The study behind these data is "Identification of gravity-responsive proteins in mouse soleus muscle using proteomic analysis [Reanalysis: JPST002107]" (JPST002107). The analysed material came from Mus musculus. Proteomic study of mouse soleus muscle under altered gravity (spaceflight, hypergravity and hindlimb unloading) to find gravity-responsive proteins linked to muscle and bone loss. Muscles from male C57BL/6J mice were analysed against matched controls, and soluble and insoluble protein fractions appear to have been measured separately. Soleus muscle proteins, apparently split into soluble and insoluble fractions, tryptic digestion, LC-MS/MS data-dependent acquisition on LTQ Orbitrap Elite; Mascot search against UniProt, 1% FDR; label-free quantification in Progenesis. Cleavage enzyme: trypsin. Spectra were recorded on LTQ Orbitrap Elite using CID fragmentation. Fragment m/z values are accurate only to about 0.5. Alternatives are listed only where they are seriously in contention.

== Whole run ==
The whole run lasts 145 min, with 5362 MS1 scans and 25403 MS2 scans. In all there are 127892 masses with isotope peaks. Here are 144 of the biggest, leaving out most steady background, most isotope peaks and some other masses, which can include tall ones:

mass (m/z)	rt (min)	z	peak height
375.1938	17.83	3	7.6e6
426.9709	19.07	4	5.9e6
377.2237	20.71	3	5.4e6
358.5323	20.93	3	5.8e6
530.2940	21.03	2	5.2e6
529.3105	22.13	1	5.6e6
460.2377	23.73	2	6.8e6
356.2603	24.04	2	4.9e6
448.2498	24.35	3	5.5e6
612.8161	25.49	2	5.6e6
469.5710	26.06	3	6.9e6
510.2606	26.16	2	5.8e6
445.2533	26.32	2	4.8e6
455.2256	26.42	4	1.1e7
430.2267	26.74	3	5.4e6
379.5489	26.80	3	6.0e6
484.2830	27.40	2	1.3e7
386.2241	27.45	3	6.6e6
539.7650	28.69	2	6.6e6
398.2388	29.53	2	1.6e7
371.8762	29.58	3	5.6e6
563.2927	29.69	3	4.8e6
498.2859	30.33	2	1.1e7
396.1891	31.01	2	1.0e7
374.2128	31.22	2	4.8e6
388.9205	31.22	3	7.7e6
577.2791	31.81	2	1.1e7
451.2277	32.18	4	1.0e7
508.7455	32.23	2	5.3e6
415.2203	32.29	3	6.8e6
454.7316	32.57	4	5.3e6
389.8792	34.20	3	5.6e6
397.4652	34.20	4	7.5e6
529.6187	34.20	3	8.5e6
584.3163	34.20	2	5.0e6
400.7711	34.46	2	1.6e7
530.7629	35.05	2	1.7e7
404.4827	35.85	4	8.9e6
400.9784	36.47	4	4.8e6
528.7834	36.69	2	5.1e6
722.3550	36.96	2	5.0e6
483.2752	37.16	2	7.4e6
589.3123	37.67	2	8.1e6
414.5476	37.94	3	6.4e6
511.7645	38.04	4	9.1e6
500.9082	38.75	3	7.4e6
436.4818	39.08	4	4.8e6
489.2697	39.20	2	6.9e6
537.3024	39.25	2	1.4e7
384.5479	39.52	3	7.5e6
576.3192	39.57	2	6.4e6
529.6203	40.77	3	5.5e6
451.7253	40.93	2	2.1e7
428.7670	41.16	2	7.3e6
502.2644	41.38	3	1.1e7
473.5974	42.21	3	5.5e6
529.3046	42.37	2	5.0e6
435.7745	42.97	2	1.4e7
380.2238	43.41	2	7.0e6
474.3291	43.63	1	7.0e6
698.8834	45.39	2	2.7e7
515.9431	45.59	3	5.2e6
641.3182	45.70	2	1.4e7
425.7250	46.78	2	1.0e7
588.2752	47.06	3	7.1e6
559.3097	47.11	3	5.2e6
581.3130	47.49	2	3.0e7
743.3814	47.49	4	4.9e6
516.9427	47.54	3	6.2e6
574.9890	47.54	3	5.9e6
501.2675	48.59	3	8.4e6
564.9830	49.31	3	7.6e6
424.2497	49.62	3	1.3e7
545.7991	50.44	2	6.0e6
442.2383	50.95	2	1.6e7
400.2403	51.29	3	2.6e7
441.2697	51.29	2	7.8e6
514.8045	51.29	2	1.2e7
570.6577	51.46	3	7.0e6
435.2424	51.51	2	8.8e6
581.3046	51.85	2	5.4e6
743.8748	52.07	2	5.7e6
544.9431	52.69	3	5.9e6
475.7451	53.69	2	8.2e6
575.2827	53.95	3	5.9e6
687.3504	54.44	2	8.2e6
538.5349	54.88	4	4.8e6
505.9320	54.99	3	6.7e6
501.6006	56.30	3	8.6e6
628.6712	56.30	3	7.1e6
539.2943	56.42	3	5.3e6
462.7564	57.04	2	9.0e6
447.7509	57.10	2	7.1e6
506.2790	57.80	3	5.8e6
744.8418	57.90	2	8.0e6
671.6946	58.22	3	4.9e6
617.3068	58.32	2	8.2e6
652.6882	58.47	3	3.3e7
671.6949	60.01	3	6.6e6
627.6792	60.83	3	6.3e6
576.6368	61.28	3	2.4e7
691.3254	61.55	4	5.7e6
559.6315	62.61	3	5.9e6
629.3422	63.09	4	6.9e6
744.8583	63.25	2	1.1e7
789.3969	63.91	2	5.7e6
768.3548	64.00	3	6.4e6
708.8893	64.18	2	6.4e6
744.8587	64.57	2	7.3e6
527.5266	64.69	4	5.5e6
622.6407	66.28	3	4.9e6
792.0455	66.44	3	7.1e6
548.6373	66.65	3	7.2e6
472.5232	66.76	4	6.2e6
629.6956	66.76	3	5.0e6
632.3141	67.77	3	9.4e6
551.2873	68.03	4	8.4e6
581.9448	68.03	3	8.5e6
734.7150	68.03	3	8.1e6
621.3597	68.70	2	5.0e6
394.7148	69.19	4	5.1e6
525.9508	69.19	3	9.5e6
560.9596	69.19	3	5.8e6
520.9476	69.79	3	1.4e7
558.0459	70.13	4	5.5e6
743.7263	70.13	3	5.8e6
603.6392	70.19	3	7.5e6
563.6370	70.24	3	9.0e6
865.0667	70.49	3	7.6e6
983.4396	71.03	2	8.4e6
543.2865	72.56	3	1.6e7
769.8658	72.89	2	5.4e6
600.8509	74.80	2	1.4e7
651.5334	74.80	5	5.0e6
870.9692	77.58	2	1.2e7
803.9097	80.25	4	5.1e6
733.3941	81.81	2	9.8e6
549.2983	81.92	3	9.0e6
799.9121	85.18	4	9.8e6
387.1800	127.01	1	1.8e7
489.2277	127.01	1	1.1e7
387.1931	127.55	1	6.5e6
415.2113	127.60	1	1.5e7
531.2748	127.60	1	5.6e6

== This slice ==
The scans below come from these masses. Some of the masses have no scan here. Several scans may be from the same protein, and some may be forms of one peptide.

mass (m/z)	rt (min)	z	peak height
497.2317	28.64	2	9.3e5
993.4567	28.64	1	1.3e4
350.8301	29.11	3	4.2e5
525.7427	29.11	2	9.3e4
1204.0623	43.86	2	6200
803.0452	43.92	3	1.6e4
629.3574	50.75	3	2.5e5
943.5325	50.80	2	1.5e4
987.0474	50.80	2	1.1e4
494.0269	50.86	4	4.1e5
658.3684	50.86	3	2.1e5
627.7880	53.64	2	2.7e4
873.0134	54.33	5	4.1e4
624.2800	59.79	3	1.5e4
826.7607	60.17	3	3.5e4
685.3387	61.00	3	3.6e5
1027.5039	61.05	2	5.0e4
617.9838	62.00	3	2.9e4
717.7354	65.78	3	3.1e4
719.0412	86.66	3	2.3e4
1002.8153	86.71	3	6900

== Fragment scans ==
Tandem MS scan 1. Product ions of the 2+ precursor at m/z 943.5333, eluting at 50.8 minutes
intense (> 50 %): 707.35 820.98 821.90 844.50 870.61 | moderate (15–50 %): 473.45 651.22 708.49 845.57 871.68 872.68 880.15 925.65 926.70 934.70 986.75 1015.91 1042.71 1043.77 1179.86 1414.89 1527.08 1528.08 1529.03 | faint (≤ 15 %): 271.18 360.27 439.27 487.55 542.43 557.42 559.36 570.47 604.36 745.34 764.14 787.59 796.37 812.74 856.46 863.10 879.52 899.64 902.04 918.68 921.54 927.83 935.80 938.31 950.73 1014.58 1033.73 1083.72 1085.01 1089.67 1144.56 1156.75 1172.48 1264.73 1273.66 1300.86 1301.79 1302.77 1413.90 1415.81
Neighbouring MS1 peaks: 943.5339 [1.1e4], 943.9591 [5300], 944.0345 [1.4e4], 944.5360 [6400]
Interpreted peaks:
y3+ +NVK	360.27
y4+ +L	473.45
y8+	872.68
y10+ +GL	1042.71
y11+ +H	1179.86
b4+	570.47
b5+ +H	707.35
b6+ +H	844.50
b8+ +GL	1014.58
b11+ +SAQ	1300.86
b12+ +I	1413.90
b13+ +L	1527.08
b13++	764.14
b14++ +N	820.98
b15++ +V	870.61
b9-H2O+	1083.72
a4+	542.43
prec-H2O++	934.70
b5+ 13C	708.49
b6+ 13C	845.57
y10+ 13C	1043.77
b11+ 13C	1301.79
Peptide matches: {"LRNWHHGLSAQILNVK": 0.99}

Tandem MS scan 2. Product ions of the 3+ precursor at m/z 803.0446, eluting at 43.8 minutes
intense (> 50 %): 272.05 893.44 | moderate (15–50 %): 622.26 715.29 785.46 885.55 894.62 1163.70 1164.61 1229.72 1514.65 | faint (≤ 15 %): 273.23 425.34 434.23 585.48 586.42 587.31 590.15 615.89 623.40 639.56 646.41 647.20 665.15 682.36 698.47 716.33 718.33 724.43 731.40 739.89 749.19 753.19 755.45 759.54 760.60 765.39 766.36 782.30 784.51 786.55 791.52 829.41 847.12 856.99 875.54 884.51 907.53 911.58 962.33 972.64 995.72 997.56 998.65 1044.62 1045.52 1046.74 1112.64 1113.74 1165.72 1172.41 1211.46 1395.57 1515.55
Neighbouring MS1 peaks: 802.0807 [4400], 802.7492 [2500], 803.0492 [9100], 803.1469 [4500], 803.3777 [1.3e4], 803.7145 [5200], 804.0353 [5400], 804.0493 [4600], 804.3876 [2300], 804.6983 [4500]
Interpreted peaks:
y5+	585.48
y8+ +PPN	893.44
y17++	847.12
y18++ +E	911.58
b6+	586.42
b7+ +E	715.29
b9+ +GG	829.41
b11+ +SQ	1044.62
b12+ +Q	1172.41
b13+ +G	1229.72
b16+ +PST	1514.65
b20++	962.33
y8-H2O+	875.54
b15-H2O+	1395.57
y2+ or b3+	272.05
b7+ 13C	716.33
y8+ 13C	894.62
b11+ 13C	1045.52
b16+ 13C	1515.55
Peptide matches: {"VDGSNLEGGSQQGPSTPPNTPDPR": 0.90}

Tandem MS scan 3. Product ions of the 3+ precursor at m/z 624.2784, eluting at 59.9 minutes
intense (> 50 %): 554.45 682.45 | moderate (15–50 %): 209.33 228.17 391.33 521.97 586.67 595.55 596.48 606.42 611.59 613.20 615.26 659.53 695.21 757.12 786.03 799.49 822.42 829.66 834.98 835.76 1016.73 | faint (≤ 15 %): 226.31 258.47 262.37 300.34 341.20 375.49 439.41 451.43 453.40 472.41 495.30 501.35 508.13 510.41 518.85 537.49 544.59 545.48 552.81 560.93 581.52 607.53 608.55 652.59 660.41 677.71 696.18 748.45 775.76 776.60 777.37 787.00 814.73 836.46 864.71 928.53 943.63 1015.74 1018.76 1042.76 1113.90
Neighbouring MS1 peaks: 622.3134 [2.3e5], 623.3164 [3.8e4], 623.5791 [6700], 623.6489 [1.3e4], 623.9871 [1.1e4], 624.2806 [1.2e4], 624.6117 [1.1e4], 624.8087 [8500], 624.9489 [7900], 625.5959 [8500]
Interpreted peaks:
y2+ +SR	262.37
y3+ +E	391.33
y4+ +Y	554.45
y5+ +Q	682.45
y7+ +NF	943.63
y7++	472.41
y12++	834.98
b6+	799.49
b7+ +E	928.53
b8++ +N	521.97
b10++ +FQ	659.53
b9++ or y13+++	595.55
Peptide matches: {"SDK(cam)YTFENFQYESR": 0.55, "(cam)-SDKYTFENFQYESR": 0.15}

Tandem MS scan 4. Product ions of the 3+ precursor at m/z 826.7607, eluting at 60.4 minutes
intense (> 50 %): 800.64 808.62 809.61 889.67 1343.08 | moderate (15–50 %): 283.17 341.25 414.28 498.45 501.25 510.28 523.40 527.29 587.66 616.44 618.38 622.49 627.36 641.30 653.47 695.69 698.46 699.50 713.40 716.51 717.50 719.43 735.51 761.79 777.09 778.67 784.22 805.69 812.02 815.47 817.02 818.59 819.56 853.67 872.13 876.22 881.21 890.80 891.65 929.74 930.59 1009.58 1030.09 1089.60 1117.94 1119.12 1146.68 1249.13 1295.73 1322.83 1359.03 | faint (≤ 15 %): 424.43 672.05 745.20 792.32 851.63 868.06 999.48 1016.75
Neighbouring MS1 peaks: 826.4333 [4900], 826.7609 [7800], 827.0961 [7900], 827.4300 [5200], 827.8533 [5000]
Interpreted peaks: no ion series assigned
Peptide matches: no peptide assigned

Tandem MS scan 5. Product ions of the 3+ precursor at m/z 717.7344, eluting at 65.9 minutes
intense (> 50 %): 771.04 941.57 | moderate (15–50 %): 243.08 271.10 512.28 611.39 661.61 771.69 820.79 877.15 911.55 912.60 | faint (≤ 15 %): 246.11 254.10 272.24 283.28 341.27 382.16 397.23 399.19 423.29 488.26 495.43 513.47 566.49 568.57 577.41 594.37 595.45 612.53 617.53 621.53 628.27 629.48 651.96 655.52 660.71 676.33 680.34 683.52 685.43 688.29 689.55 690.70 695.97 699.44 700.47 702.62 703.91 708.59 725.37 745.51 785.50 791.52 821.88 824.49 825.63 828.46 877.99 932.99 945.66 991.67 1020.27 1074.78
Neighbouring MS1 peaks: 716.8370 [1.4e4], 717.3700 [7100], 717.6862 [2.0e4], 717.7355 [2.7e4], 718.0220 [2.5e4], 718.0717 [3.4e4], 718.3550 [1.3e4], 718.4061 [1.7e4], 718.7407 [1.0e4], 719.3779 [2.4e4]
Interpreted peaks:
y2+ +AR	246.11
y4+ +EL	488.26
y5+ +E	617.53
y6+ +Q	745.51
y13++	771.04
y14++ +V	820.79
y15++ +L	877.15
b2+ +(carb)-VK	271.10
b3+ +Q	399.19
b4+ +L	512.28
b5+ +V	611.39
b6+ +P	708.59
b12++	703.91
y3-H2O+	341.27
b2-NH3+	254.10
b3-NH3+	382.16
b5-NH3+	594.37
a2+	243.08
b4+ 13C	513.47
b5-NH3+ 13C	595.45
Peptide matches: {"(carb)-VKQLVPVRDQSLQEELAR": 0.75, "VK(carb)QLVPVRDQSLQEELAR": 0.10}

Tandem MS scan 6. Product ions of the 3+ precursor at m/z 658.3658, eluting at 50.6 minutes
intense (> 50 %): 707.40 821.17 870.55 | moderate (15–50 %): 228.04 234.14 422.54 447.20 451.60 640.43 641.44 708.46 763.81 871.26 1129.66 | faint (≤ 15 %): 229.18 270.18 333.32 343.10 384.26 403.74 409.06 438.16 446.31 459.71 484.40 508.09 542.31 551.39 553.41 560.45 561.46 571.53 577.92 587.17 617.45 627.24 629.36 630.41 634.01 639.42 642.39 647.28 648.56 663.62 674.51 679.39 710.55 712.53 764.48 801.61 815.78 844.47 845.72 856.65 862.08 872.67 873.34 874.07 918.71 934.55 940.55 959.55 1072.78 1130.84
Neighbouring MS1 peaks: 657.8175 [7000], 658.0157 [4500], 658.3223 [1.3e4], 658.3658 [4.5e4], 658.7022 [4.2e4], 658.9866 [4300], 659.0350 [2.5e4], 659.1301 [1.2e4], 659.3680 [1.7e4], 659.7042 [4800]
Compared with scan 1, the neutral mass is about 87.02 Da heavier. Recurring here: scan 1's b6+, b13++, b14++ and b15++. Moved by the same mass: that scan's y3+ to 447.20 (y4+ here), y4+ to 560.45 (y5+ here), y8+ to 959.55 (y9+ here), y10+ to 1129.66 (y11+ here).
Interpreted peaks:
y2+ +KS	234.14
y3+ +V	333.32
y4+ +N	447.20
y5+ +L	560.45
y7+ +QI	801.61
y8+ +A	872.67
y9+ +S	959.55
y10+ +L	1072.78
y11+ +G	1129.66
y12++ +H	634.01
b2+ +LR	270.18
b3+ +N	384.26
b6+ +WHH	844.47
b8++ +GL	508.09
b9++ +S	551.39
b13++	763.81
b14++ +N	821.17
b15++ +V	870.55
b16++ +K	934.55
a5+	679.39
b5+ or b12++	707.40
y11+ 13C	1130.84
Peptide matches: {"LRNWHHGLSAQILNVKS": 0.99}

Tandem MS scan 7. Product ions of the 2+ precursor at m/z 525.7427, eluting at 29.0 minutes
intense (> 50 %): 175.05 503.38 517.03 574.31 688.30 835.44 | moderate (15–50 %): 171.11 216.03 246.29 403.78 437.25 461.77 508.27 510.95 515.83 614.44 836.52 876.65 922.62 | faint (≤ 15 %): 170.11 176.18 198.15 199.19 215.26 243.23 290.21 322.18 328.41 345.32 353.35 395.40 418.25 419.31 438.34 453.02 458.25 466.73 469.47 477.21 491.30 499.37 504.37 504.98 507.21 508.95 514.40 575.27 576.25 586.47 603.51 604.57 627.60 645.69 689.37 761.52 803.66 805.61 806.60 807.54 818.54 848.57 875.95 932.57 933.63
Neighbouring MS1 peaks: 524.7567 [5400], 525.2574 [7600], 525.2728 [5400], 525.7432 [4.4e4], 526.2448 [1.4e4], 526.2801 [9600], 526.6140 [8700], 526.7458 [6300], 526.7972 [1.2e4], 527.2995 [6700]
Interpreted peaks:
y1+ +R	175.05
y2+ +D	290.21
y3+ +F	437.25
y4+ +H	574.31
y5+ +N	688.30
y6+ +F	835.44
y6++	418.25
y7+ +S	922.62
y7++	461.77
b2+ +(cam)-AS	216.03
b4+ +FN	477.21
b5+ +H	614.44
b6+ +F	761.52
b2-H2O+	198.15
prec-H2O++	517.03
y3+ 13C	438.34
y4+ 13C	575.27
y5+ 13C	689.37
y6+ 13C	836.52
Peptide matches: {"(cam)-ASFNHFDR": 0.85}

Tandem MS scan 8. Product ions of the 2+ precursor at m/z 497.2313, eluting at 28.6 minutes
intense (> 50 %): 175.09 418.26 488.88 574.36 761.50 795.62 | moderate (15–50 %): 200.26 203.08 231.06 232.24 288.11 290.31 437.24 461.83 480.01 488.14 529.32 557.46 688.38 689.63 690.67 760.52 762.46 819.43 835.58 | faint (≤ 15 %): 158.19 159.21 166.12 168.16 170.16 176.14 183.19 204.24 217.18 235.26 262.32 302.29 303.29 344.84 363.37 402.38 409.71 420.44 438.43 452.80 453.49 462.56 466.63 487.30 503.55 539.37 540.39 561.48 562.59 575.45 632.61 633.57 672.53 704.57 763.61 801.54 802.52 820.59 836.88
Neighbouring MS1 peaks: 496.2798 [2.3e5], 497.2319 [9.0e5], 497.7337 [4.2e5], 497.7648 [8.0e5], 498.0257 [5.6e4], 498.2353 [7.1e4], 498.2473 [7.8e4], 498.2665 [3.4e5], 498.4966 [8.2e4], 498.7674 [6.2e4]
Relative to scan 7, this peptide measures about 57.02 Da lighter. The peaks in common include that scan's y1+, y2+, y3+, y4+, y5+, y6+, y6++ and y7++. Shifted by that mass: scan 7's b2+ to 159.21, b5+ to 557.46, b6+ to 704.57.
Interpreted peaks:
y1+ +R	175.09
y2+ +D	290.31
y3+ +F	437.24
y4+ +H	574.36
y5+ +N	688.38
y5++	344.84
y6+ +F	835.58
y6++	418.26
y7++ +S	461.83
b2+ +AS	159.21
b5+ +FNH	557.46
b6+ +F	704.57
b7+ +D	819.43
y1-NH3+	158.19
b4-H2O+	402.38
b5-H2O+	539.37
b5-NH3+	540.39
b7-H2O+	801.54
a5+	529.32
b3-H2O+ or y4++	288.11
prec-H2O++	488.14
y3+ 13C	438.43
y4+ 13C	575.45
b7+ 13C	820.59
Peptide matches: {"ASFNHFDR": 0.99}

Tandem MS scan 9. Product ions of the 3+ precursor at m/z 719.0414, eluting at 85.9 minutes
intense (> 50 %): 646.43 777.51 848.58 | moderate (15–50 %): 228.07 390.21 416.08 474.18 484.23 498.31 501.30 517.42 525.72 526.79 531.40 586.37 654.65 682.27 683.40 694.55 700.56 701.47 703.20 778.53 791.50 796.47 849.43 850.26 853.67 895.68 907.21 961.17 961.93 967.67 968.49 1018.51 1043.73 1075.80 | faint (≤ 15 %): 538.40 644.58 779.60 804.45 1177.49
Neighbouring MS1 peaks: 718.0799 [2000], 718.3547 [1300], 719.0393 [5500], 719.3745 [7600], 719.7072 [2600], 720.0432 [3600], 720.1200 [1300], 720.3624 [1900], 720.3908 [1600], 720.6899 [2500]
Interpreted peaks:
y4+	517.42
y5+ +E	646.43
y6+ +M	777.51
y7+ +A	848.58
y9++ +NL	538.40
b2+ +LN	228.07
b5+ +KDD	586.37
b6+ +P	683.40
b7+ +I	796.47
b8+ +G	853.67
b9+ +N	967.67
b9++	484.23
b12++ +INL	654.65
y7+ 13C	849.43
Peptide matches: {"LNKDDPIGNINLAMEIAE(cam)K": 0.45, "LNKDDPIGNINLAME(cam)IAEK": 0.15, "LNKDDPIGNINLAMEIAEK(cam)": 0.15}

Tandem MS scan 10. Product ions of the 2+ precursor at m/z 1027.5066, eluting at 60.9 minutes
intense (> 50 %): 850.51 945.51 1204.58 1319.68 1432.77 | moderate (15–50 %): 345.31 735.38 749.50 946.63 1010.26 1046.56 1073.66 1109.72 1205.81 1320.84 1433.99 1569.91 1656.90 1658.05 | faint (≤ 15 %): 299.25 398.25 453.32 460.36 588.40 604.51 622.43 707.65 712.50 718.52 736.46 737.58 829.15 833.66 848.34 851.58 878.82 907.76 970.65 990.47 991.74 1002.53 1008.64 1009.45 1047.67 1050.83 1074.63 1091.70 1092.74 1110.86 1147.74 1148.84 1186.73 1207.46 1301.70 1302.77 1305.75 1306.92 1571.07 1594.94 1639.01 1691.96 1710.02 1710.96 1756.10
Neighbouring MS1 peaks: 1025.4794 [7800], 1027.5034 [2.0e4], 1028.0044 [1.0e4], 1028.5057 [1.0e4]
Interpreted peaks:
y3+ +IGR	345.31
y4+ +D	460.36
y6+ +C(cam)E	749.50
y7+ +V	848.34
y8+ +P	945.51
y9+ +T	1046.56
y10+ +T	1147.74
y11+ +G	1204.58
y12+ +D	1319.68
y13+ +L	1432.77
y14+ +H	1569.91
y15+ +S	1656.90
y15++	829.15
y16+ +V	1756.10
y16++	878.82
y18++ +AL	970.65
b3+ +NAL	299.25
b4+ +V	398.25
b6+ +SH	622.43
b7+ +L	735.38
b8+ +D	850.51
b9+ +G	907.76
b10+ +T	1008.64
b11+ +T	1109.72
b13+ +PV	1305.75
b15+ +C(cam)E	1594.94
b16+ +D	1710.02
y11-H2O+	1186.73
y12-H2O+	1301.70
y12-NH3+	1302.77
y15-H2O+	1639.01
b6-H2O+	604.51
b7-NH3+	718.52
b8-NH3+	833.66
b10-H2O+	990.47
b10-NH3+	991.74
b11-H2O+	1091.70
b16-H2O+	1691.96
a7+	707.65
b7+ 13C	736.46
b8+ 13C	851.58
y8+ 13C	946.63
b10+ 13C	1009.45
y9+ 13C	1047.67
b11+ 13C	1110.86
y10+ 13C	1148.84
y12+ 13C	1320.84
y14+ 13C	1571.07
y15+ 13C	1658.05
b16+ 13C	1710.96
Peptide matches: {"NALVSHLDGTTPVC(cam)EDIGR": 0.99}

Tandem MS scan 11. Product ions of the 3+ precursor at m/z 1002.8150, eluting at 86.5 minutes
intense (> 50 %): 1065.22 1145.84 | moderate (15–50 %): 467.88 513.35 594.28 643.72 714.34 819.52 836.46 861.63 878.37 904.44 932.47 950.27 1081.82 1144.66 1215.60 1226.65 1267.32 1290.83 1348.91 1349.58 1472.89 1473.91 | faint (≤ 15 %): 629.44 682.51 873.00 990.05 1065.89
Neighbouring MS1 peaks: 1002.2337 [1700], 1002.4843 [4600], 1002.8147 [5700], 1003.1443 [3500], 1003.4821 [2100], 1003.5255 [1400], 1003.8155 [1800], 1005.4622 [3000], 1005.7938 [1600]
Interpreted peaks:
y7++	467.88
y16++	932.47
y19++ +PAV	1065.22
y20++ +C(cam)	1145.84
y22++ +DQ	1267.32
y23++ +Y	1348.91
b9+	1144.66
b10+ +A	1215.60
y6-H2O+	819.52
Peptide matches: {"YFYDQC(cam)PAVAGYGPIEQLPDYN(deam)RIR": 0.45}

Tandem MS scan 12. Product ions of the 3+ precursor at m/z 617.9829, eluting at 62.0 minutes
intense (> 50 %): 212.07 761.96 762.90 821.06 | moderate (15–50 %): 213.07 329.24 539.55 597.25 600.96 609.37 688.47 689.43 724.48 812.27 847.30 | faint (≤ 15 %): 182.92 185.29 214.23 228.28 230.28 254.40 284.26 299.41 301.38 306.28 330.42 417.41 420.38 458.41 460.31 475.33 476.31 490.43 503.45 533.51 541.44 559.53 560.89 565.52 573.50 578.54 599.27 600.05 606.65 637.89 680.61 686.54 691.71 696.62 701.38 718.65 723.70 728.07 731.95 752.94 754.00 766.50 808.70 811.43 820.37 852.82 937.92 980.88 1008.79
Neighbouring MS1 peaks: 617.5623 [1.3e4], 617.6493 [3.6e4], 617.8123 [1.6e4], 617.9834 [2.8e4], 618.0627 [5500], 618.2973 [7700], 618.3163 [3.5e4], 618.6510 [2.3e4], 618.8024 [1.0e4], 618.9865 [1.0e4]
Interpreted peaks:
y11++	597.25
y14+++ +AGG	460.31
y17++ +EGG	811.43
y18++ +A	847.30
b3+ +SAA	230.28
b14++	599.27
b3-H2O+	212.07
Peptide matches: {"SAAEGGAGGGRRAVTHPSGR with an M+1 precursor": 0.60, "GTAVFTC(cam)DIAKDTPNIK with an M+1 precursor": 0.20}

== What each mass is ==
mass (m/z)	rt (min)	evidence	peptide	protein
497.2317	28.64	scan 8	ASFNHFDR	Actn2 (or a close relative)
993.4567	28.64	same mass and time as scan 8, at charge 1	ASFNHFDR	Actn2 (or a close relative)
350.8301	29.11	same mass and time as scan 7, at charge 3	(cam)-ASFNHFDR	Actn2 (or a close relative)
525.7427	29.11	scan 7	(cam)-ASFNHFDR	Actn2 (or a close relative)
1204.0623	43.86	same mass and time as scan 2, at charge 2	VDGSNLEGGSQQGPSTPPNTPDPR	Myoz2
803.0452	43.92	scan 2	VDGSNLEGGSQQGPSTPPNTPDPR	Myoz2
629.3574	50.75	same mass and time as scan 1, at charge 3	LRNWHHGLSAQILNVK	Ldb3
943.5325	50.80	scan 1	LRNWHHGLSAQILNVK	Ldb3
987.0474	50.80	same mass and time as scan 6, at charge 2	LRNWHHGLSAQILNVKS	Ldb3
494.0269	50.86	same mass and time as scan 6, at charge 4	LRNWHHGLSAQILNVKS	Ldb3
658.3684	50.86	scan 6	LRNWHHGLSAQILNVKS	Ldb3
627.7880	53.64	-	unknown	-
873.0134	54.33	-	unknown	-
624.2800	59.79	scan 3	SDK(cam)YTFENFQYESR (uncertain)	Myoz2, if the peptide is right
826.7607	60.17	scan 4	unknown	-
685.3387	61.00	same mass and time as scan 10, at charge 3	NALVSHLDGTTPVC(cam)EDIGR	Uqcrc1
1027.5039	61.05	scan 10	NALVSHLDGTTPVC(cam)EDIGR	Uqcrc1
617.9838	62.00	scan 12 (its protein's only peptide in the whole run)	SAAEGGAGGGRRAVTHPSGR with an M+1 precursor (uncertain)	Tmem65, if the peptide is right (rests on one peptide)
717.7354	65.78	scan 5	(carb)-VKQLVPVRDQSLQEELAR (site uncertain)	Actn2
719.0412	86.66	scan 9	LNKDDPIGNINLAMEIAE(cam)K (only a guess)	Actn2, if the peptide is right
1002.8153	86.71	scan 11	YFYDQC(cam)PAVAGYGPIEQLPDYN(deam)RIR (only a guess)	Uqcrc1, if the peptide is right

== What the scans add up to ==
- Scans 1 and 6: 2 peptides of Isoform 5 of LIM domain-binding protein 3 (Ldb3, Q9JKS4-5). These scans cover residues 311-327 of its 327 residues.
- Scans 5, 7 and 8: 2 peptides of Alpha-actinin-2 (Actn2, Q9JI91). These scans cover residues 614-631 and 760-767 of its 894 residues. 1 of the peptides could also come from a close relative. Scan 9 may belong here too.